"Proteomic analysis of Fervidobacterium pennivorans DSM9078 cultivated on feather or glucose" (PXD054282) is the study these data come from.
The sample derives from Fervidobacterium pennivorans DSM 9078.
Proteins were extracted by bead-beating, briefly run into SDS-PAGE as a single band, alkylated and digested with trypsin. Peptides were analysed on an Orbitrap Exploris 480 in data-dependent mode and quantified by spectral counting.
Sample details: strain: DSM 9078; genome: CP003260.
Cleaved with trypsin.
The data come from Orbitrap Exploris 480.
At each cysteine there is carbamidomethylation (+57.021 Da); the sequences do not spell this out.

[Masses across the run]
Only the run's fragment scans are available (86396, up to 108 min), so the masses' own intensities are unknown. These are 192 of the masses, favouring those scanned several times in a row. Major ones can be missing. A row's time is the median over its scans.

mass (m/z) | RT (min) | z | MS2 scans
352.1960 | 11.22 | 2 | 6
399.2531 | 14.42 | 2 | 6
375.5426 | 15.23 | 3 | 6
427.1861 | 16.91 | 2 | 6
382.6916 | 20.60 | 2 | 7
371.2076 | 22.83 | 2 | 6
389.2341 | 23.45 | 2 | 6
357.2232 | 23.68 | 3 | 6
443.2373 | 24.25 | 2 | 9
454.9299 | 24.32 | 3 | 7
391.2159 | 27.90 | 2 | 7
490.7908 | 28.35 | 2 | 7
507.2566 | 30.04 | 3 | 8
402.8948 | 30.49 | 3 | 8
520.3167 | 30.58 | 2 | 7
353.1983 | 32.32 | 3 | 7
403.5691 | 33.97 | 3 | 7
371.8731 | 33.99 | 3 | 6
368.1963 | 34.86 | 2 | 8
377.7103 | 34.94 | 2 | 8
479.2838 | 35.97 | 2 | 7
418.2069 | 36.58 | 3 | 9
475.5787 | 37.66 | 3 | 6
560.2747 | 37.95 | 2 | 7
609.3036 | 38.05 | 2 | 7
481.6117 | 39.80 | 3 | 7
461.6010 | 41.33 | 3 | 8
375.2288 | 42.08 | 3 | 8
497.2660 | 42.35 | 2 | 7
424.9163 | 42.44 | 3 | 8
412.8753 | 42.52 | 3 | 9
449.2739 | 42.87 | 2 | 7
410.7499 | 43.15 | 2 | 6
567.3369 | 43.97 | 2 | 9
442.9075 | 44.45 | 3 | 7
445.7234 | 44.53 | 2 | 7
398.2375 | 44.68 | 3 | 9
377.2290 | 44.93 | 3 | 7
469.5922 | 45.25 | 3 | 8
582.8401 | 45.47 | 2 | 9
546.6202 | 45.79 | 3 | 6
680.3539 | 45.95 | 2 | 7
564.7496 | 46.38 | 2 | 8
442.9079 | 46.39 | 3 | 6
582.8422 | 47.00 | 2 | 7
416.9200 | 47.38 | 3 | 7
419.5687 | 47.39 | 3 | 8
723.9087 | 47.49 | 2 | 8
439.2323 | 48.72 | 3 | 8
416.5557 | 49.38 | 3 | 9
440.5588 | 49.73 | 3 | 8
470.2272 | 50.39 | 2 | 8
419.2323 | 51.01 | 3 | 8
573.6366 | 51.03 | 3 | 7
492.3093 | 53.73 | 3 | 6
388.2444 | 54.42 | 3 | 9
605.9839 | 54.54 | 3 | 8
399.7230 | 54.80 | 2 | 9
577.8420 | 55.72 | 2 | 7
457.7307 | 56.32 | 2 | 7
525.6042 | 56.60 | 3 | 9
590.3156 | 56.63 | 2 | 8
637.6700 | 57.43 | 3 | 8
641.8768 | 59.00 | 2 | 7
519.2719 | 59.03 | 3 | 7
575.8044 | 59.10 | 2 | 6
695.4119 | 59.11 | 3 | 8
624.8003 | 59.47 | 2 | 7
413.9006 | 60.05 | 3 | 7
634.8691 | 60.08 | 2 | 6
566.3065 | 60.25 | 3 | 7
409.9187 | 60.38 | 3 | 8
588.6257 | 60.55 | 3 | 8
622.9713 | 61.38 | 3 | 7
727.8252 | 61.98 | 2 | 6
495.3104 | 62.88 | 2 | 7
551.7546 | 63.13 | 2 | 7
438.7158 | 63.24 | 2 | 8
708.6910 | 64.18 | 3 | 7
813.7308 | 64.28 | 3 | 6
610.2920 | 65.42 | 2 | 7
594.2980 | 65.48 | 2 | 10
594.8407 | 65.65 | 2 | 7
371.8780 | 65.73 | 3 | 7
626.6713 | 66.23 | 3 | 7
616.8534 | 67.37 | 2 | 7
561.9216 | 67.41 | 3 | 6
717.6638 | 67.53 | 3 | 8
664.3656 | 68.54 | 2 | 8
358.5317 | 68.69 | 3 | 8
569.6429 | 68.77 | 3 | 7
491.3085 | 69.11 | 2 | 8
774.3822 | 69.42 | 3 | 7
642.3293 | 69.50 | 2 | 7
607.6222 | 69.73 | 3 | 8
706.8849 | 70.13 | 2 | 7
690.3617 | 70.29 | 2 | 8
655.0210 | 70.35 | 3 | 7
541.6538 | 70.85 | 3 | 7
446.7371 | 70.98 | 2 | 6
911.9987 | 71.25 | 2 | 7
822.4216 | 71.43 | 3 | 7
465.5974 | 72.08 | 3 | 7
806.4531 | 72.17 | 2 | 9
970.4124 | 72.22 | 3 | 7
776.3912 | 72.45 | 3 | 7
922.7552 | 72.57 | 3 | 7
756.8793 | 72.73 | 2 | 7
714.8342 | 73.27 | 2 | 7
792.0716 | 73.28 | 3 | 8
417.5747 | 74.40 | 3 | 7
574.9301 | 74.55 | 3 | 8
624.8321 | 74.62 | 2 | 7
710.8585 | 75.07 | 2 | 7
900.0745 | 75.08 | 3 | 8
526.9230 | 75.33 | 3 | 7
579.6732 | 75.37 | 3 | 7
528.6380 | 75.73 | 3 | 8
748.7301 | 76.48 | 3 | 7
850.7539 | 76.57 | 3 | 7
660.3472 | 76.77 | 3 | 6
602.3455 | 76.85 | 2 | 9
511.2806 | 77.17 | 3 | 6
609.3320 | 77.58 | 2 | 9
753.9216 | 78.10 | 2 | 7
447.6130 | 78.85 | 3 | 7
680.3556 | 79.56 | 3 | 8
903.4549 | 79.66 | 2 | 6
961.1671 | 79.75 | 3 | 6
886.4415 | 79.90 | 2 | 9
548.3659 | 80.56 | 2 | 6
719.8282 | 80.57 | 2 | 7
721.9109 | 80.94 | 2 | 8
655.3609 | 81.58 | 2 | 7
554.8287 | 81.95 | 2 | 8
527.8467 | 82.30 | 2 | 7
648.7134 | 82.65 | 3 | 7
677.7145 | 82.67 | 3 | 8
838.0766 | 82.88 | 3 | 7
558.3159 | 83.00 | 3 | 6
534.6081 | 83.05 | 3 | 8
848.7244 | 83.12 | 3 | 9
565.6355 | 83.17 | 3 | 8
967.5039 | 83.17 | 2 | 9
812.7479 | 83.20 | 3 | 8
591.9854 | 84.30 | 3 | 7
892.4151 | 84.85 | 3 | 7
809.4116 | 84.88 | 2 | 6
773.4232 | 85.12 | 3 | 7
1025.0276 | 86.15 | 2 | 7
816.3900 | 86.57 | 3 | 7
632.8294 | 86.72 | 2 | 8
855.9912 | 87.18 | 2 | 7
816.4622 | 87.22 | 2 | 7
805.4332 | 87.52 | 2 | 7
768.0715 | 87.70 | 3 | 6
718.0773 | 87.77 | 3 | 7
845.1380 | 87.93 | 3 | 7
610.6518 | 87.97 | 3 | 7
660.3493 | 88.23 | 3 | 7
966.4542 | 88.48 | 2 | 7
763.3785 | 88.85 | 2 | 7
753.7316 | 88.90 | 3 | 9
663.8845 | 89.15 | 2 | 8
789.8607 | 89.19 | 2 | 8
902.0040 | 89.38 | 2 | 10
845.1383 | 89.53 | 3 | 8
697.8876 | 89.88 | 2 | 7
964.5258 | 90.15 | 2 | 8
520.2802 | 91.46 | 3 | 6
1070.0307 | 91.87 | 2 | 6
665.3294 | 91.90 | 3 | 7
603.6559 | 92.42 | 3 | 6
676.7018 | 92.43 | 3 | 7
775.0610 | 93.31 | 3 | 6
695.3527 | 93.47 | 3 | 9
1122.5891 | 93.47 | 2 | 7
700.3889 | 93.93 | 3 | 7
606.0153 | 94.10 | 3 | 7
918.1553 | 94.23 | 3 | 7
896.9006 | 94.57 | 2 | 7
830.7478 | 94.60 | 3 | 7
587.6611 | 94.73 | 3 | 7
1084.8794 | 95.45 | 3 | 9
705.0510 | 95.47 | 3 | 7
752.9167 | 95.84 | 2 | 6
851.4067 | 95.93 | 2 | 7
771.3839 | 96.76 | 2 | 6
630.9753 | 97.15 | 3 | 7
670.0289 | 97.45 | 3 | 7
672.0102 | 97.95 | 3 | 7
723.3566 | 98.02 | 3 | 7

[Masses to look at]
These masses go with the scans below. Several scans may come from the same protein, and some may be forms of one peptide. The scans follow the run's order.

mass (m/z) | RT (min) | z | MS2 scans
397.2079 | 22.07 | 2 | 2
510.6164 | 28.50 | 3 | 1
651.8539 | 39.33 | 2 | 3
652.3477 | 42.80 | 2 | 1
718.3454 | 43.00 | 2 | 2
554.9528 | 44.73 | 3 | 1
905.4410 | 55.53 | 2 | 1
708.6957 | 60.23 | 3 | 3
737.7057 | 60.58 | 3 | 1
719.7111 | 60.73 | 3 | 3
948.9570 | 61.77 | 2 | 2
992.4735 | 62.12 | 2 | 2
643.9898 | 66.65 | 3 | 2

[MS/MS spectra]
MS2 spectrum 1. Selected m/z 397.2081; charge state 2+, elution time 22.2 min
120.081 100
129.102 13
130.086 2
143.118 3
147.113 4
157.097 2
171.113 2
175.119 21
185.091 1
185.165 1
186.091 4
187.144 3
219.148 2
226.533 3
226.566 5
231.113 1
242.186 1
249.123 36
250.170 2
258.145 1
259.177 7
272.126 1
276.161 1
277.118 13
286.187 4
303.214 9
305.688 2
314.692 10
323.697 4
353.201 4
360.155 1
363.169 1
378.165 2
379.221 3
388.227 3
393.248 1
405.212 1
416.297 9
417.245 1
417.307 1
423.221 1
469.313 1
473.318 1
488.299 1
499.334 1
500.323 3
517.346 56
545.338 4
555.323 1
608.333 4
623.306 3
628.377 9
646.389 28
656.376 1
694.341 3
Best hit: VAAEFEK
Chance of being right: 65%
Source protein: CRISPR system Cms protein Csm2 (Ferpe_1553, H9UDM7), if the peptide is right
Peak identities:
y1 +K 147.113
y3 +FE 423.221
y5 +AE 623.306
y6 +A 694.341
b2 +VA 171.113
y1-H2O 129.102
y1-NH3 130.086
y2-H2O 258.145
y3-H2O 405.212
a2 143.118
internal AAE 272.126
imm(F) 120.081

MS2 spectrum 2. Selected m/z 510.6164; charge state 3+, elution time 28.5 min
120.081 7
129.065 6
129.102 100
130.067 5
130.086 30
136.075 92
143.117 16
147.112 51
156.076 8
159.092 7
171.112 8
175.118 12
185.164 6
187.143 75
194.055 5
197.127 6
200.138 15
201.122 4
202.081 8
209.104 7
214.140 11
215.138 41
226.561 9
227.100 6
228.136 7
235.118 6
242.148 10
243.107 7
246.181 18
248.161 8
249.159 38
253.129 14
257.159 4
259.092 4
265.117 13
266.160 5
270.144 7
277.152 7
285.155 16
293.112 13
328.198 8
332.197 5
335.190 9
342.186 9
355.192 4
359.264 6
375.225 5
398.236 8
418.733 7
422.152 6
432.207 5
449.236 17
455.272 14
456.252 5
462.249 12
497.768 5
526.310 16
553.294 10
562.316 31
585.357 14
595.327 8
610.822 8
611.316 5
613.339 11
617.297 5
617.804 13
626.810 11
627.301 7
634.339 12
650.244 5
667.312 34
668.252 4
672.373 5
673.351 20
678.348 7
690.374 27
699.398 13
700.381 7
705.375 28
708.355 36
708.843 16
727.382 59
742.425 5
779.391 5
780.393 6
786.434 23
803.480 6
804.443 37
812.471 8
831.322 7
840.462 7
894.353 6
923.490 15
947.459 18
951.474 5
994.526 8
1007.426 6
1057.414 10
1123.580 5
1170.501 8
Best hit: ARNIASNIQINSTK
Chance of being right: 99%
Source protein: CRISPR system Cms protein Csm2 (Ferpe_1553, H9UDM7)
Peak identities:
y1 +K 147.112
y2 +T 248.161
y3 +S 335.190
y4 +N 449.236
y5 +I 562.316
y6 +Q 690.374
b3 +ARN 342.186
b4 +I 455.272
b4(2+) 228.136
b5 +A 526.310
b6 +S 613.339
b7 +N 727.382
b8 +I 840.462
y1-H2O 129.102
y1-NH3 130.086
y3-H2O(2+) 159.092
y4-NH3 432.207
y6-H2O 672.373
y6-NH3 673.351
y7-NH3 786.434
b6-H2O 595.327
b7-H2O(2+) 355.192
a8 812.471
Likely also present: IYEEAHSNPELVK [z=3] - y2 246.181, b2 277.152, y3 359.264, y5 585.357, y6 699.398, y8 923.490, y9 994.526, b10 1170.501

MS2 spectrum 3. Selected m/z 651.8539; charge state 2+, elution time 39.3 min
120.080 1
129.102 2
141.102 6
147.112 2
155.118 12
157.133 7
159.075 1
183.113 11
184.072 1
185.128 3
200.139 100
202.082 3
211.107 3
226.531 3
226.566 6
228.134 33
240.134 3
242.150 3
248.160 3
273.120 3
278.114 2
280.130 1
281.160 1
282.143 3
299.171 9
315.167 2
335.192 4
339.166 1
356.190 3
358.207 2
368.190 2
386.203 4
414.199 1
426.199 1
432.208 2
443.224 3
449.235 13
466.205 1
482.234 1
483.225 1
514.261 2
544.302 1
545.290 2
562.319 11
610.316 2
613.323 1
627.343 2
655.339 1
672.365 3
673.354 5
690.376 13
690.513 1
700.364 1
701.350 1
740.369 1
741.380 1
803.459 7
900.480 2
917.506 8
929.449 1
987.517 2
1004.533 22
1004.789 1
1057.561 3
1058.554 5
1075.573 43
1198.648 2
Against scan 2, this peptide measures about 227.13 Da lighter. Shared peaks include scan 2's y1, y2, y3, y4, y5 and y6. Shifted by that mass: scan 2's b4 to 228.134 (b2 here), b5 to 299.171 (b3 here), b6 to 386.203 (b4 here), b8 to 613.323 (b6 here).
Best hit: NIASNIQINSTK
Chance of being right: 99%
Source protein: CRISPR system Cms protein Csm2 (Ferpe_1553, H9UDM7)
Peak identities:
y1 +K 147.112
y2 +T 248.160
y3 +S 335.192
y4 +N 449.235
y5 +I 562.319
y6 +Q 690.376
y7 +I 803.459
y8 +N 917.506
y9 +S 1004.533
y10 +A 1075.573
b2 +NI 228.134
b3 +A 299.171
b4 +S 386.203
b6 +NI 613.323
y1-H2O 129.102
y4-NH3 432.208
y5-H2O 544.302
y5-NH3 545.290
y6-H2O 672.365
y6-NH3 673.354
y8-NH3 900.480
y9-NH3 987.517
y10-H2O 1057.561
y10-NH3 1058.554
b2-NH3 211.107
b3-H2O 281.160
b3-NH3 282.143
b4-H2O 368.190
b5-H2O 482.234
a2 200.139
a4 358.207
internal IA-CO 157.133
internal AS 159.075
internal SN-H2O 184.072
internal IA 185.128
internal SN 202.082
internal IQ 242.150
internal ASN 273.120
internal SNI 315.167
internal NIQ 356.190
internal SNIQ 443.224

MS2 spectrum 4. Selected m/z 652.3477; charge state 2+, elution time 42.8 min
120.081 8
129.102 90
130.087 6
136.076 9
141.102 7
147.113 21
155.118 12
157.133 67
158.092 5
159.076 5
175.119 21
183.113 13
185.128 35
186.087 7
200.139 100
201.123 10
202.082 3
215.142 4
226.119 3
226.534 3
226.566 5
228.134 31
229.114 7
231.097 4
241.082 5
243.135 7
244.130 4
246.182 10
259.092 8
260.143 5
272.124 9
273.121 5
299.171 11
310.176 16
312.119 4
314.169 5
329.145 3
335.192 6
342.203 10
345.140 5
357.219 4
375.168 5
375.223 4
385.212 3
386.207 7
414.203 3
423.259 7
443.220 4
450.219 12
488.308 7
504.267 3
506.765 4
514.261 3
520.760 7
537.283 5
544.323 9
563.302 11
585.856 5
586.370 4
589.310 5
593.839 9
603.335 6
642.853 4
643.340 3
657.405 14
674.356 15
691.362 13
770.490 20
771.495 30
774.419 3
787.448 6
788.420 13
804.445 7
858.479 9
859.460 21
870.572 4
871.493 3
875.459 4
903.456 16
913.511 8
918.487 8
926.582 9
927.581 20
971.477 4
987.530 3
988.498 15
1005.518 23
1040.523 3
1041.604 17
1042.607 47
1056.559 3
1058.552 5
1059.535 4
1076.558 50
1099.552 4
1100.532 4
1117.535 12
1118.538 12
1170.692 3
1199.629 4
Relative to scan 3, this peptide measures about 0.99 Da heavier. Shared peaks include scan 3's b2, b3, b4, y1 and y3. Moved by the same mass: that scan's y4 to 450.219, y5 to 563.302, y6 to 691.362, y7 to 804.445, y8 to 918.487.
Best hit: NIASNIQIN[Deamidated]STK
Chance of being right: 99%
Source protein: CRISPR system Cms protein Csm2 (Ferpe_1553, H9UDM7)
Peak identities:
y1 +K 147.113
y3 +ST 335.192
y4 +N[Deamidated] 450.219
y5 +I 563.302
y6 +Q 691.362
y7 +I 804.445
y8 +N 918.487
y9 +S 1005.518
y10 +A 1076.558
b2 +NI 228.134
b3 +A 299.171
b4 +S 386.207
y1-H2O 129.102
y1-NH3 130.087
y9-NH3 988.498
y10-H2O 1058.552
y10-NH3 1059.535
a2 200.139
precursor-H2O(2+) 643.340
internal ASN 273.121

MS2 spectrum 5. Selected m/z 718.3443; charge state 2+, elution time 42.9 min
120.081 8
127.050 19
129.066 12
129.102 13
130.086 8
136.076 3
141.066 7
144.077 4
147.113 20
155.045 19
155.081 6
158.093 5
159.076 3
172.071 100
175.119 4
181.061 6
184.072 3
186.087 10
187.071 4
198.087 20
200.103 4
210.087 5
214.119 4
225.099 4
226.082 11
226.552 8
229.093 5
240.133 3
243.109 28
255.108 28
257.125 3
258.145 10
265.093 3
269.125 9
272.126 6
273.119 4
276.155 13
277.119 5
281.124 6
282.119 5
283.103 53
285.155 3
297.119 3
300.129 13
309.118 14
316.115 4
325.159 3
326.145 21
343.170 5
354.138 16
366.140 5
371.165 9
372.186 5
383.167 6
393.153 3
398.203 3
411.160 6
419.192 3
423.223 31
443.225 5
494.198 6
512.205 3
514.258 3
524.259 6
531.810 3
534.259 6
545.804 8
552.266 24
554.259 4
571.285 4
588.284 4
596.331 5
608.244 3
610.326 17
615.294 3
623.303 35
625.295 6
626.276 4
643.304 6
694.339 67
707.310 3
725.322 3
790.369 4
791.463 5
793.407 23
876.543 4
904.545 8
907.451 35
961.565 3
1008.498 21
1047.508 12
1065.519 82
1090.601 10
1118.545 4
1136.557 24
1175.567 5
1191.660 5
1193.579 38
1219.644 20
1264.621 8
Best hit: GNAGAGTNVAAEFEK
Chance of being right: 98%
Source protein: CRISPR system Cms protein Csm2 (Ferpe_1553, H9UDM7)
Peak identities:
y1 +K 147.113
y2 +E 276.155
y3 +F 423.223
y4 +E 552.266
y5 +A 623.303
y6 +A 694.339
y7 +V 793.407
y8 +N 907.451
y9 +T 1008.498
y10 +G 1065.519
y11 +A 1136.557
y12 +G 1193.579
y13 +A 1264.621
b2 +GN 172.071
b3 +A 243.109
b4 +G 300.129
b5 +A 371.165
y1-H2O 129.102
y1-NH3 130.086
y2-H2O 258.145
y4-H2O 534.259
y10-H2O 1047.508
y10-H2O(2+) 524.259
y11-H2O 1118.545
y12-H2O 1175.567
y12-H2O(2+) 588.284
b2-NH3 155.045
b3-H2O 225.099
b3-NH3 226.082
b4-H2O 282.119
b4-NH3 283.103
b5-NH3 354.138
b6-NH3 411.160
b7-NH3 512.205
b9-NH3 725.322
a2 144.077
a5 343.170
internal AG 129.066
internal GT-H2O 141.066
internal NA-CO 158.093
internal GT 159.076
internal NA 186.087
internal AGA 200.103
internal NV 214.119
internal GTN-H2O 255.108
internal AGAG 257.125
internal GTN 273.119
internal EF 277.119
internal NVA 285.155
internal GTNV 372.186
internal AAEF 419.192
imm(F) 120.081

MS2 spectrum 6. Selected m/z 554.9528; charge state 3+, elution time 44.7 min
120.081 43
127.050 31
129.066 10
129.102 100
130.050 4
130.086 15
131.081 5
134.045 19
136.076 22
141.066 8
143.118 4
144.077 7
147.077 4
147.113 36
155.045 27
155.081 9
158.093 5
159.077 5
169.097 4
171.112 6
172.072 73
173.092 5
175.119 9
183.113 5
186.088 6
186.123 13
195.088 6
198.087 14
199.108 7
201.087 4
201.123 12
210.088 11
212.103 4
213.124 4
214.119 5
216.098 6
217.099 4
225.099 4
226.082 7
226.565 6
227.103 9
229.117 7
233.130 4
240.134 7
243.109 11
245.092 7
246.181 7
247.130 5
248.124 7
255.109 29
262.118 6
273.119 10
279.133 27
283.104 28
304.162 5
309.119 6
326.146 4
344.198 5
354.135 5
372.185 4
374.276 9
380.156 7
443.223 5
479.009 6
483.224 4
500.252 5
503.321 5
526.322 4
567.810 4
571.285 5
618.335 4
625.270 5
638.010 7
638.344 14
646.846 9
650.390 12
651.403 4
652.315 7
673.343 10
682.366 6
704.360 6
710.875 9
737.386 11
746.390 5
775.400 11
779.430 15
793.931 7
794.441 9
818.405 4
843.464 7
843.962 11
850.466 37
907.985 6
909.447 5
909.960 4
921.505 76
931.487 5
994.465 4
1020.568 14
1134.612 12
Compared with scan 5, the neutral mass is about 227.16 Da heavier. Shared peaks include scan 5's b2, b3 and y1. Shifted by that mass: that scan's y2 to 503.321 (y4 here), y3 to 650.390 (y5 here), y4 to 779.430 (y6 here), y5 to 850.466 (y7 here), y6 to 921.505 (y8 here).
Best hit: GNAGAGTNVAAEFEKVK
Chance of being right: 99%
Source protein: CRISPR system Cms protein Csm2 (Ferpe_1553, H9UDM7)
Peak identities:
y1 +K 147.113
y2 +V 246.181
y3 +K 374.276
y4 +E 503.321
y5 +F 650.390
y6 +E 779.430
y7 +A 850.466
y8 +A 921.505
y9 +V 1020.568
y10 +N 1134.612
y10(2+) 567.810
y11(2+) +T 618.335
y12(2+) +G 646.846
y13(2+) +A 682.366
y14(2+) +G 710.875
y15(2+) +A 746.390
b2 +GN 172.072
b3 +A 243.109
y1-H2O 129.102
y1-NH3 130.086
y15-H2O(2+) 737.386
b2-NH3 155.045
b3-H2O 225.099
b3-NH3 226.082
b4-NH3 283.104
b8-H2O 625.270
a2 144.077
internal AG 129.066
internal GT-CO 131.081
internal GT-H2O 141.066
internal VA-CO 143.118
internal NA-CO 158.093
internal GT 159.077
internal VA 171.112
internal AE-CO 173.092
internal NA 186.088
internal NV-CO 186.123
internal TN-H2O 198.087
internal AE 201.087
internal NV 214.119
internal TN 216.098
internal GTN-H2O 255.109
internal GTN 273.119
internal GTNV 372.185
imm(F) 120.081

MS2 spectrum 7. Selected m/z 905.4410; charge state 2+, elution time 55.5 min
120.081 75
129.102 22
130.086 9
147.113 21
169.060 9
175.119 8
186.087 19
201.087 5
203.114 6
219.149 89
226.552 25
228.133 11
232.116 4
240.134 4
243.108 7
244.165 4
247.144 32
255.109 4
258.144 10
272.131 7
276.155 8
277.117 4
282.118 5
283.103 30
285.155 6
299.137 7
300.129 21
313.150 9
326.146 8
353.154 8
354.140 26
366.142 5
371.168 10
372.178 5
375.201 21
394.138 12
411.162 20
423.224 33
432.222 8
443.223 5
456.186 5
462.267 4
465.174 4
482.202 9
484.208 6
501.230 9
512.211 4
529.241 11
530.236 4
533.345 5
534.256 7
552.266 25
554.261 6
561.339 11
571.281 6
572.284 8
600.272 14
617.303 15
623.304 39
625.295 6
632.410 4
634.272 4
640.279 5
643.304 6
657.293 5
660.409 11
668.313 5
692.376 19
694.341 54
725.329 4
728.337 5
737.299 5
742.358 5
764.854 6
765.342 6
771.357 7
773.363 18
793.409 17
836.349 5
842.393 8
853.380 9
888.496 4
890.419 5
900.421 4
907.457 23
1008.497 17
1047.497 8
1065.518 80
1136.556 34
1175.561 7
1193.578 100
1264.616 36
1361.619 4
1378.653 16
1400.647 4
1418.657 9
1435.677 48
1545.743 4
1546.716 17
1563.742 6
Compared with scan 5, the neutral mass is about 374.19 Da heavier. The peaks in common include scan 5's y6, y7, y8, y9, y10, y11, y12 and y13. Moved by the same mass: that scan's b3 to 617.303 (b6 here).
Best hit: FVQGNAGAGTNVAAEFEK
Chance of being right: 99%
Source protein: CRISPR system Cms protein Csm2 (Ferpe_1553, H9UDM7)
Peak identities:
y1 +K 147.113
y2 +E 276.155
y3 +F 423.224
y4 +E 552.266
y5 +A 623.304
y6 +A 694.341
y7 +V 793.409
y8 +N 907.457
y9 +T 1008.497
y10 +G 1065.518
y11 +A 1136.556
y12 +G 1193.578
y13 +A 1264.616
y14 +N 1378.653
y15 +G 1435.677
y16 +Q 1563.742
b2 +FV 247.144
b3 +Q 375.201
b4 +G 432.222
b6 +NA 617.303
y1-H2O 129.102
y1-NH3 130.086
y2-H2O 258.144
y4-H2O 534.256
y8-NH3 890.419
y12-H2O 1175.561
y14-NH3 1361.619
y15-NH3 1418.657
y16-H2O 1545.743
y16-NH3 1546.716
y16-H2O(2+) 773.363
b5-NH3 529.241
b6-NH3 600.272
b7-NH3 657.293
b8-NH3 728.337
a2 219.149
internal QG 186.087
internal AE 201.087
internal VQ 228.133
internal GNA 243.108
internal EF 277.117
internal VQG 285.155
internal QGN 300.129
internal QGNA 371.168
imm(F) 120.081

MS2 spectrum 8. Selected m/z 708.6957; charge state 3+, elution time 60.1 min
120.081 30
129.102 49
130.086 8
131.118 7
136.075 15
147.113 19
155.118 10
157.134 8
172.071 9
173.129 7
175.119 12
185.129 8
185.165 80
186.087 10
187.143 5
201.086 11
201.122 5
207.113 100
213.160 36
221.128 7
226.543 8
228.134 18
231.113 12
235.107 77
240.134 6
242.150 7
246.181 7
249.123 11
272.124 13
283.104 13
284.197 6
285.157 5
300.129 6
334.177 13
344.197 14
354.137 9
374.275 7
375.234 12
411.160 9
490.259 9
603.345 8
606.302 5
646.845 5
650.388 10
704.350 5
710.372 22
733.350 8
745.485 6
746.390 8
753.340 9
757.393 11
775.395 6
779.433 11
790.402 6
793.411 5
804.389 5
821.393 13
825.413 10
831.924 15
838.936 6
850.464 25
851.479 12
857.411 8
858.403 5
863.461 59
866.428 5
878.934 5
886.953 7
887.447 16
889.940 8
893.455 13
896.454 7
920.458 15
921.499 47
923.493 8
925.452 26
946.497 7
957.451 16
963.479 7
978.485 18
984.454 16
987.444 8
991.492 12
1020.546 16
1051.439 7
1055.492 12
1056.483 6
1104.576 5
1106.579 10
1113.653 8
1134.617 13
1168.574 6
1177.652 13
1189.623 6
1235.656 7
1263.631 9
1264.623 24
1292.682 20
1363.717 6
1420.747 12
Compared with scan 6, the neutral mass is about 461.23 Da heavier. Recurring here: that scan's y3, y5, y6, y7, y8, y10, y12(2+) and y15(2+).
Best hit: SFVQGNAGAGTNVAAEFEKVK
Chance of being right: 99%
Source protein: CRISPR system Cms protein Csm2 (Ferpe_1553, H9UDM7)
Peak identities:
y1 +K 147.113
y2 +V 246.181
y3 +K 374.275
y5 +FE 650.388
y6 +E 779.433
y7 +A 850.464
y8 +A 921.499
y10 +NV 1134.617
y11 +T 1235.656
y12 +G 1292.682
y12(2+) 646.845
y13 +A 1363.717
y14 +G 1420.747
y15(2+) +A 746.390
y17(2+) +GN 831.924
b2 +SF 235.107
b3 +V 334.177
y1-H2O 129.102
y1-NH3 130.086
y18-H2O(2+) 886.953
y18-NH3(2+) 887.447
a2 207.113
internal GAG 186.087
internal VAA 242.150
internal AAE 272.124
internal VQG 285.157
internal QGN 300.129
imm(F) 120.081

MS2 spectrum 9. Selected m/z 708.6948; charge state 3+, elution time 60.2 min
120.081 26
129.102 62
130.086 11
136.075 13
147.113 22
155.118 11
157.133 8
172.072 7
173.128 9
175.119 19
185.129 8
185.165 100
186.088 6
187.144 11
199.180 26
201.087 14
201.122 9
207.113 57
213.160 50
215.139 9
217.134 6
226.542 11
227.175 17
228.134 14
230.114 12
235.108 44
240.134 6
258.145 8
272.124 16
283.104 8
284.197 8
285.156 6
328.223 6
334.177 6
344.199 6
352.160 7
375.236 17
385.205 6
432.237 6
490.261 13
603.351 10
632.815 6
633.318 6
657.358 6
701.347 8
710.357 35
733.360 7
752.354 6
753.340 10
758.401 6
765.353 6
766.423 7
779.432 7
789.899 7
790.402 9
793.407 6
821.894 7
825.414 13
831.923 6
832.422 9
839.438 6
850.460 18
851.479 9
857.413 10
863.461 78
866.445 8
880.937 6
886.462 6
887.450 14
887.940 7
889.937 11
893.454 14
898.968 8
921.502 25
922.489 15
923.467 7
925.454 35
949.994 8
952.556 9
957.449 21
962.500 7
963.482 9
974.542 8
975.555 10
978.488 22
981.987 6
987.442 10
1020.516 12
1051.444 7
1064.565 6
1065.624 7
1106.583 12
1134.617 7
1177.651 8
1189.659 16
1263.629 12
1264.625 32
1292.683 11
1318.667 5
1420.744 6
Same precursor as scan 8 and at about the same time. The peaks in common include scan 8's y1, y6, y7, y8, y10, y12, y14 and y17(2+).
Best hit: SFVQGNAGAGTNVAAEFEKVK
Chance of being right: 99%
Source protein: CRISPR system Cms protein Csm2 (Ferpe_1553, H9UDM7)
Peak identities:
y1 +K 147.113
y6 779.432
y7 +A 850.460
y8 +A 921.502
y10 +NV 1134.617
y12 +GT 1292.683
y14 +GA 1420.744
y17(2+) +GNA 831.923
b2 +SF 235.108
b3 +V 334.177
y1-H2O 129.102
y1-NH3 130.086
y18-NH3(2+) 887.450
a2 207.113
imm(F) 120.081
y17(2+) iso1 832.422

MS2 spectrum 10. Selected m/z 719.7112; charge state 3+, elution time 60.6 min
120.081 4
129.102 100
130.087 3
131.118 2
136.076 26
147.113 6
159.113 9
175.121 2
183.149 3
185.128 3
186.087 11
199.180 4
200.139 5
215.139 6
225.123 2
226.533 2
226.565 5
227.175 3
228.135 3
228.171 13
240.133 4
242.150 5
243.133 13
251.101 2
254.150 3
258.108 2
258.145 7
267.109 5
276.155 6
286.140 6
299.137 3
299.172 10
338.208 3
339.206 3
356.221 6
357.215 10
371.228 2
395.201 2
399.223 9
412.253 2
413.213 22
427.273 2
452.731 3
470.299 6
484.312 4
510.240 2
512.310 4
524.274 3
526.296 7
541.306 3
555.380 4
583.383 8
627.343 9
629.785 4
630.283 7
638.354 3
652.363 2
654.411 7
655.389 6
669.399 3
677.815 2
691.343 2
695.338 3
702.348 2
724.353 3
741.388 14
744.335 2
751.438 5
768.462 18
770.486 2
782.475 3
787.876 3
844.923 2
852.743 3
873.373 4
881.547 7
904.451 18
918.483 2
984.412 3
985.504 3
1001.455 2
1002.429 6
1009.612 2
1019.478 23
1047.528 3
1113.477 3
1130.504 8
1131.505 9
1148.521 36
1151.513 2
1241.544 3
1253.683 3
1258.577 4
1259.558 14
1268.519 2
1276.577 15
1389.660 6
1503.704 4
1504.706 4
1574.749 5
Best hit: VKELIANLQEDYNTLHEK
Chance of being right: 99%
Source protein: CRISPR system Cms protein Csm2 (Ferpe_1553, H9UDM7)
Peak identities:
y1 +K 147.113
y2 +E 276.155
y3 +H 413.213
y4 +L 526.296
y5 +T 627.343
y6 +N 741.388
y7 +Y 904.451
y7(2+) 452.731
y8 +D 1019.478
y8(2+) 510.240
y9 +E 1148.521
y10 +Q 1276.577
y11 +L 1389.660
y11(2+) 695.338
y12 +N 1503.704
y13 +A 1574.749
y13(2+) 787.876
b2 +VK 228.171
b3 +E 357.215
b4 +L 470.299
b5 +I 583.383
b6 +A 654.411
b7 +N 768.462
b8 +L 881.547
b9 +Q 1009.612
b11 +ED 1253.683
y1-H2O 129.102
y1-NH3 130.087
y2-H2O 258.145
y3-H2O 395.201
y6-NH3 724.353
y8-H2O 1001.455
y9-H2O 1130.504
y9-NH3 1131.505
y10-H2O 1258.577
y10-NH3 1259.558
y10-H2O(2+) 629.785
y10-NH3(2+) 630.283
b3-H2O 339.206
b7-NH3 751.438
internal IA 185.128
internal AN 186.087
internal LI-CO 199.180
internal NL-CO 200.139
internal TL 215.139
internal EL-H2O 225.123
internal LI 227.175
internal NL 228.135
internal LQ 242.150
internal EL 243.133
internal QE 258.108
internal HE 267.109
internal IAN 299.172
internal KEL 371.228
internal LIAN 412.253
internal KELI 484.312
imm(Y) 136.076
y12 iso1 1504.706

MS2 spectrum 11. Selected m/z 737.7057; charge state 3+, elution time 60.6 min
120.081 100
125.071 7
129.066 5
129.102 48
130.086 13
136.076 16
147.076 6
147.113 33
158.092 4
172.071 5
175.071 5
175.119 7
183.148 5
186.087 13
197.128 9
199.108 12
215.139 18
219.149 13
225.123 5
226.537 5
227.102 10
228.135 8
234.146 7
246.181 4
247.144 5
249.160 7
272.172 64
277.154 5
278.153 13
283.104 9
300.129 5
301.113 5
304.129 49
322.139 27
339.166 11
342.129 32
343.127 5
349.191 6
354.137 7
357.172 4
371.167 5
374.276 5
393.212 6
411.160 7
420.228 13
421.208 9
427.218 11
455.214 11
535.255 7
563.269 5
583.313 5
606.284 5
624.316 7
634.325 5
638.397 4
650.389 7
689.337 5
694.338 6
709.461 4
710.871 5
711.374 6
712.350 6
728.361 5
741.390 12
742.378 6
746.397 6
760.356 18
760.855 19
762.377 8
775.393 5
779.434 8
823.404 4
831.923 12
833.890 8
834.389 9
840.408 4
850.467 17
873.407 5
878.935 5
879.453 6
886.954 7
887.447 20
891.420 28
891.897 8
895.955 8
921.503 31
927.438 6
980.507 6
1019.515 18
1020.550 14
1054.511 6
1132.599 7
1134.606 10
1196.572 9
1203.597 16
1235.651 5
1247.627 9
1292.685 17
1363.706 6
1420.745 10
Compared with scan 8, the neutral mass is about 87.03 Da heavier. The peaks in common include scan 8's y8, y10, y11, y12, y13, y14, y15(2+) and y17(2+). Moved by the same mass: scan 8's b2 to 322.139 (b3 here), b3 to 421.208 (b4 here).
Best hit: SSFVQGNAGAGTNVAAEFEKVK
Chance of being right: 99%
Source protein: CRISPR system Cms protein Csm2 (Ferpe_1553, H9UDM7)
Peak identities:
y1 +K 147.113
y2 +V 246.181
y3 +K 374.276
y5 +FE 650.389
y6 +E 779.434
y7 +A 850.467
y8 +A 921.503
y10 +NV 1134.606
y11 +T 1235.651
y12 +G 1292.685
y13 +A 1363.706
y14 +G 1420.745
y14(2+) 710.871
y15(2+) +A 746.397
y17(2+) +GN 831.923
y18(2+) +Q 895.955
b2 +SS 175.071
b3 +F 322.139
b4 +V 421.208
b6 +QG 606.284
y1-H2O 129.102
y1-NH3 130.086
y17-NH3(2+) 823.404
y18-H2O(2+) 886.954
y18-NH3(2+) 887.447
b3-H2O 304.129
a2 147.076
a4 393.212
internal GAG 186.087
internal QGN 300.129
internal QGNA 371.167
imm(F) 120.081
y14(2+) iso1 711.374

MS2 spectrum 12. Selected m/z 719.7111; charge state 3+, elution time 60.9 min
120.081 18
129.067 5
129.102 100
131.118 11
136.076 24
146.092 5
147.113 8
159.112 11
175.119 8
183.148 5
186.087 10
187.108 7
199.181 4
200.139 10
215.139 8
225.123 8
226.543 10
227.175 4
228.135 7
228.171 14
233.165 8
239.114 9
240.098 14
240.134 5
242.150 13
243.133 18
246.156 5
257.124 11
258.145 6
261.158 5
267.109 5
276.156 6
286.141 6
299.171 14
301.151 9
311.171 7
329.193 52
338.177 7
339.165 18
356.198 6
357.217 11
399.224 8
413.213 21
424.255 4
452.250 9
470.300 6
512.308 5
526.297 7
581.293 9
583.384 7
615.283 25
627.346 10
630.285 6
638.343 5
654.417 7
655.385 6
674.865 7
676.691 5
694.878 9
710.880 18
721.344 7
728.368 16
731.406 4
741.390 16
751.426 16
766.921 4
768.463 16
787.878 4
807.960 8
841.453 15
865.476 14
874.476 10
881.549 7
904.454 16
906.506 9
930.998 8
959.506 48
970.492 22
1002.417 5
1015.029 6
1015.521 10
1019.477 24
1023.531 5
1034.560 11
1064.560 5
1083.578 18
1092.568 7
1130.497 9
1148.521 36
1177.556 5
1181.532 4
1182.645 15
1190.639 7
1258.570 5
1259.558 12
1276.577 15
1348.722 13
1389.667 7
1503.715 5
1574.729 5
Same precursor as scan 10 and at about the same time. The peaks in common include scan 10's y7, y8, y9, y10, y11, y12, y13 and y13(2+).
Best hit: VKELIANLQEDYNTLHEK
Chance of being right: 99%
Source protein: CRISPR system Cms protein Csm2 (Ferpe_1553, H9UDM7)
Peak identities:
y1 +K 147.113
y2 +E 276.156
y3 +H 413.213
y4 +L 526.297
y5 +T 627.346
y6 +N 741.390
y7 +Y 904.454
y8 +D 1019.477
y9 +E 1148.521
y10 +Q 1276.577
y11 +L 1389.667
y12 +N 1503.715
y13 +A 1574.729
y13(2+) 787.878
b2 +VK 228.171
b3 +E 357.217
b4 +L 470.300
b5 +I 583.384
b6 +A 654.417
b7 +N 768.463
b8 +L 881.549
y1-H2O 129.102
y2-H2O 258.145
y9-H2O 1130.497
y10-H2O 1258.570
y10-NH3 1259.558
y10-NH3(2+) 630.285
b7-NH3 751.426
internal IAN 299.171
imm(Y) 136.076

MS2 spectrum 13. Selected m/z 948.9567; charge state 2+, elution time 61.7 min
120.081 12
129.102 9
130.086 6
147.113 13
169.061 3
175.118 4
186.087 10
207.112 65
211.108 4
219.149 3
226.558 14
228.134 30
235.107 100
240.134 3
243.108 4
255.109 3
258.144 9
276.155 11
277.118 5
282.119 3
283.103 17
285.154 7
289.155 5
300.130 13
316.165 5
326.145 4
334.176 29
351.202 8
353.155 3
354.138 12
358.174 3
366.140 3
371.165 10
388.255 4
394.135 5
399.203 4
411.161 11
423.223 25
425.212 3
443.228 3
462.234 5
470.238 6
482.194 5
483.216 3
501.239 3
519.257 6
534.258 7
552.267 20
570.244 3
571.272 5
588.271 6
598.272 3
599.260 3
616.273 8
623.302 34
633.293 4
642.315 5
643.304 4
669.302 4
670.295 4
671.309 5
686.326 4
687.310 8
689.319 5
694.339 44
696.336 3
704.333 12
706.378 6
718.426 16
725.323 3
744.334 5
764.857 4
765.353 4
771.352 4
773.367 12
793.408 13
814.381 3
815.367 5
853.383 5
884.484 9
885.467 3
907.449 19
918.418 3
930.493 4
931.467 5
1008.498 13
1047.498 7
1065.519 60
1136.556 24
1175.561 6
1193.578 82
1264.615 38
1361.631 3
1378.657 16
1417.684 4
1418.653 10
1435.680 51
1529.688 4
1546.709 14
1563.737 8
Compared with scan 7, the neutral mass is about 87.03 Da heavier. Recurring here: scan 7's y9, y10, y11, y12, y13, y14, y15 and y16. Shifted by that mass: that scan's b2 to 334.176 (b3 here), b3 to 462.234 (b4 here), b4 to 519.257 (b5 here), b6 to 704.333 (b7 here).
Best hit: SFVQGNAGAGTNVAAEFEK
Chance of being right: 99%
Source protein: CRISPR system Cms protein Csm2 (Ferpe_1553, H9UDM7)
Peak identities:
y1 +K 147.113
y2 +E 276.155
y3 +F 423.223
y4 +E 552.267
y5 +A 623.302
y6 +A 694.339
y7 +V 793.408
y8 +N 907.449
y9 +T 1008.498
y10 +G 1065.519
y11 +A 1136.556
y12 +G 1193.578
y13 +A 1264.615
y14 +N 1378.657
y15 +G 1435.680
y16 +Q 1563.737
b2 +SF 235.107
b3 +V 334.176
b4 +Q 462.234
b5 +G 519.257
b6 +N 633.293
b7 +A 704.333
y1-H2O 129.102
y1-NH3 130.086
y2-H2O 258.144
y4-H2O 534.258
y12-H2O 1175.561
y14-NH3 1361.631
y15-NH3 1418.653
y16-NH3 1546.709
y16-H2O(2+) 773.367
b3-H2O 316.165
b6-NH3 616.273
b7-H2O 686.326
b7-NH3 687.310
b8-NH3 744.334
b9-H2O 814.381
b9-NH3 815.367
a2 207.112
internal QG 186.087
internal VQ 228.134
internal GNA 243.108
internal EF 277.118
internal VQG 285.154
internal QGN 300.130
internal QGNA 371.165
imm(F) 120.081

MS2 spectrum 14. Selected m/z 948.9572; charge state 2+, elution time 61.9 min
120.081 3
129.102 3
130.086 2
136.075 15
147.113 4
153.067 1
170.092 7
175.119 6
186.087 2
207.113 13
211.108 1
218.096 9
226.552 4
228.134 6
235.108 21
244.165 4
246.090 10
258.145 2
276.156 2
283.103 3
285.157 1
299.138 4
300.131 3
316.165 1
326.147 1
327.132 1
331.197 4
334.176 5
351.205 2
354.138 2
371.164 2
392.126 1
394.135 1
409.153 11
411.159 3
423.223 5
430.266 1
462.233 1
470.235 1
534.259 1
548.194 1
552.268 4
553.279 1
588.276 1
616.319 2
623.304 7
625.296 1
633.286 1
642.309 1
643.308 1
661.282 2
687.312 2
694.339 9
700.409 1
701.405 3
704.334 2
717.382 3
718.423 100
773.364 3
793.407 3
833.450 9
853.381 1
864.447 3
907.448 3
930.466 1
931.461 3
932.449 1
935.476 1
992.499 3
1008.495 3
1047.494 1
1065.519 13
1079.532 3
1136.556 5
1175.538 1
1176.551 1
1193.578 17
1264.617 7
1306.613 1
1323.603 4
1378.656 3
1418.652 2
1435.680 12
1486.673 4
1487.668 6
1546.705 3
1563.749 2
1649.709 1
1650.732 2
The same precursor as scan 13 and at about the same time. Shared peaks include that scan's y9, y10, y11, y12, y13, y14, y15 and y16.
Best hit: SFVQGNAGAGTNVAAEFEK
Chance of being right: 99%
Source protein: CRISPR system Cms protein Csm2 (Ferpe_1553, H9UDM7)
Peak identities:
y1 +K 147.113
y2 +E 276.156
y3 +F 423.223
y4 +E 552.268
y5 +A 623.304
y6 +A 694.339
y7 +V 793.407
y8 +N 907.448
y9 +T 1008.495
y10 +G 1065.519
y11 +A 1136.556
y12 +G 1193.578
y13 +A 1264.617
y14 +N 1378.656
y15 +G 1435.680
y16 +Q 1563.749
b2 +SF 235.108
b3 +V 334.176
b4 +Q 462.233
b7 +GNA 704.334
y1-H2O 129.102
y1-NH3 130.086
y2-H2O 258.145
y4-H2O 534.259
y12-NH3 1176.551
y15-NH3 1418.652
y16-NH3 1546.705
y16-H2O(2+) 773.364
b3-H2O 316.165
b7-NH3 687.312
a2 207.113
internal GAG 186.087
internal VQG 285.157
internal QGN 300.131
internal QGNA 371.164
imm(F) 120.081

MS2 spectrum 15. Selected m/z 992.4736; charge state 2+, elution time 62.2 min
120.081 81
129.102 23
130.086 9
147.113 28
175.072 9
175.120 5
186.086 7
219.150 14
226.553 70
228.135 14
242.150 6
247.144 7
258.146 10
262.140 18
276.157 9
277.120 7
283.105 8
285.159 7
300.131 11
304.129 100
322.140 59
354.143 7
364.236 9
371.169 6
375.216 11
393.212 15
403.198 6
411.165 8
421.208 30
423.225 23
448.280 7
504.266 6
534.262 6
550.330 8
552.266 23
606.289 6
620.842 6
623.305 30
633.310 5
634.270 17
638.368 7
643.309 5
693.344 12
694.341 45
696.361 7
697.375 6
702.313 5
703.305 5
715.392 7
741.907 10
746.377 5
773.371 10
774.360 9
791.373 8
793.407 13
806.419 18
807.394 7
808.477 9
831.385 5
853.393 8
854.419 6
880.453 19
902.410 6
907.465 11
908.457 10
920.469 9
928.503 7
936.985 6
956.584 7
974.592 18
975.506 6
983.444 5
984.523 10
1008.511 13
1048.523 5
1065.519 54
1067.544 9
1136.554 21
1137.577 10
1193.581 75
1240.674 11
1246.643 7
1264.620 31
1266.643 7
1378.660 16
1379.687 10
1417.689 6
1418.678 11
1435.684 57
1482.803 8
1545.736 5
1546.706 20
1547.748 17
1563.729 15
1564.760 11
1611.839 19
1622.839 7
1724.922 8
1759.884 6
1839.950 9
Compared with scan 14, this peptide measures about 87.03 Da heavier. Shared peaks include that scan's y9, y10, y11, y12, y13, y14, y15 and y16. Moved by the same mass: that scan's b2 to 322.140 (b3 here), b3 to 421.208 (b4 here), b7 to 791.373 (b8 here).
Best hit: SSFVQGNAGAGTNVAAEFEK
Chance of being right: 99%
Source protein: CRISPR system Cms protein Csm2 (Ferpe_1553, H9UDM7)
Peak identities:
y1 +K 147.113
y2 +E 276.157
y3 +F 423.225
y4 +E 552.266
y5 +A 623.305
y6 +A 694.341
y7 +V 793.407
y9 +TN 1008.511
y10 +G 1065.519
y11 +A 1136.554
y12 +G 1193.581
y13 +A 1264.620
y14 +N 1378.660
y15 +G 1435.684
y16 +Q 1563.729
b2 +SS 175.072
b3 +F 322.140
b4 +V 421.208
b6 +QG 606.289
b8 +NA 791.373
y1-H2O 129.102
y1-NH3 130.086
y2-H2O 258.146
y4-H2O 534.262
y16-H2O 1545.736
y16-NH3 1546.706
b3-H2O 304.129
b4-H2O 403.198
b7-H2O 702.313
b7-NH3 703.305
b10-NH3 902.410
a4 393.212
internal QG 186.086
internal FV-CO 219.150
internal VQ 228.135
internal VAA 242.150
internal FV 247.144
internal EF 277.120
internal QGN 300.131
internal QGNA 371.169
imm(F) 120.081

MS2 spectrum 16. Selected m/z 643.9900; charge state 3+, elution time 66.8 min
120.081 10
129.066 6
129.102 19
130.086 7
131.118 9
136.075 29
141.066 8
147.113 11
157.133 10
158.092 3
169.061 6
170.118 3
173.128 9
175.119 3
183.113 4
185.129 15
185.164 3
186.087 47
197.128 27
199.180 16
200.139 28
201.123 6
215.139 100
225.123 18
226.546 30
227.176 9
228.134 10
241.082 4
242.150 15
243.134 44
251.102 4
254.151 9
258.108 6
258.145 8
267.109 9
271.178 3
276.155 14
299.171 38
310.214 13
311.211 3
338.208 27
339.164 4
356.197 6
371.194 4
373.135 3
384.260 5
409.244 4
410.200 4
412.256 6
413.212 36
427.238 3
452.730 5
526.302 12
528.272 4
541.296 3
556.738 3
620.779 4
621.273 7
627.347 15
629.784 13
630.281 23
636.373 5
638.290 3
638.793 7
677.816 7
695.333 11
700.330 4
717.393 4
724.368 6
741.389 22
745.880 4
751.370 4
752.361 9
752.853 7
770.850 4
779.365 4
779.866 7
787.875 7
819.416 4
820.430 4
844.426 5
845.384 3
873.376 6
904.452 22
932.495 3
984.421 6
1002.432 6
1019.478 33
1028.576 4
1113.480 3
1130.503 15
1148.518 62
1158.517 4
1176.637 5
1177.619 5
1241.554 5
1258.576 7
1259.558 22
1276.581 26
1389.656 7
Relative to scan 12, this peptide measures about 227.16 Da lighter. Recurring here: that scan's y5, y6, y7, y8, y9, y10, y11 and y13(2+). Shifted by that mass: that scan's b4 to 243.134 (b2 here), b7 to 541.296 (b5 here).
Best hit: ELIANLQEDYNTLHEK
Chance of being right: 99%
Source protein: CRISPR system Cms protein Csm2 (Ferpe_1553, H9UDM7)
Peak identities:
y1 +K 147.113
y2 +E 276.155
y3 +H 413.212
y4 +L 526.302
y5 +T 627.347
y6 +N 741.389
y6(2+) 371.194
y7 +Y 904.452
y7(2+) 452.730
y8 +D 1019.478
y9 +E 1148.518
y10 +Q 1276.581
y10(2+) 638.793
y11 +L 1389.656
y11(2+) 695.333
y12(2+) +N 752.361
y13(2+) +A 787.875
y14(2+) +I 844.426
b2 +EL 243.134
b5 +IAN 541.296
y1-H2O 129.102
y1-NH3 130.086
y2-H2O 258.145
y6-NH3 724.368
y9-H2O 1130.503
y10-H2O 1258.576
y10-NH3 1259.558
y10-H2O(2+) 629.784
y10-NH3(2+) 630.281
y13-NH3(2+) 779.365
b2-H2O 225.123
b3-H2O 338.208
b4-H2O 409.244
b6-H2O 636.373
a2 215.139
internal IA-CO 157.133
internal AN-CO 158.092
internal IA 185.129
internal AN 186.087
internal LI-CO 199.180
internal NL-CO 200.139
internal LI 227.176
internal NL 228.134
internal LQ 242.150
internal QE 258.108
internal HE 267.109
internal IAN 299.171
internal QED 373.135
internal LIAN 412.256
imm(Y) 136.075
y13-NH3(2+) iso1 779.866

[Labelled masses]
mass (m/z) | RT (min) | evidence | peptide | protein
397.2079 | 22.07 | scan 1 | VAAEFEK (uncertain) | CRISPR system Cms protein Csm2 (H9UDM7), if the peptide is right
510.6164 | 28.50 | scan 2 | ARNIASNIQINSTK | CRISPR system Cms protein Csm2 (H9UDM7)
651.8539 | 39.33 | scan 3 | NIASNIQINSTK | CRISPR system Cms protein Csm2 (H9UDM7)
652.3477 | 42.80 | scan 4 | NIASNIQIN[Deamidated]STK | CRISPR system Cms protein Csm2 (H9UDM7)
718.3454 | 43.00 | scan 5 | GNAGAGTNVAAEFEK | CRISPR system Cms protein Csm2 (H9UDM7)
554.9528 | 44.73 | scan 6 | GNAGAGTNVAAEFEKVK | CRISPR system Cms protein Csm2 (H9UDM7)
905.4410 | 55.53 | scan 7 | FVQGNAGAGTNVAAEFEK | CRISPR system Cms protein Csm2 (H9UDM7)
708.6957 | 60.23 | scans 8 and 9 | SFVQGNAGAGTNVAAEFEKVK | CRISPR system Cms protein Csm2 (H9UDM7)
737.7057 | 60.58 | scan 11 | SSFVQGNAGAGTNVAAEFEKVK | CRISPR system Cms protein Csm2 (H9UDM7)
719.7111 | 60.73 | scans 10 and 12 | VKELIANLQEDYNTLHEK | CRISPR system Cms protein Csm2 (H9UDM7)
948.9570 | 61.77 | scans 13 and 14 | SFVQGNAGAGTNVAAEFEK | CRISPR system Cms protein Csm2 (H9UDM7)
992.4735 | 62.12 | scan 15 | SSFVQGNAGAGTNVAAEFEK | CRISPR system Cms protein Csm2 (H9UDM7)
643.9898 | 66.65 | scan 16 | ELIANLQEDYNTLHEK | CRISPR system Cms protein Csm2 (H9UDM7)

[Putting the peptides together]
- Scans 2, 3, 4, 5, 6, 7, 8, 9, 10, 11, 12, 13, 14, 15 and 16: 11 peptides of CRISPR system Cms protein Csm2 (Ferpe_1553, H9UDM7). These scans cover residues 3-54 of its 156 residues. Scan 1 may belong here too.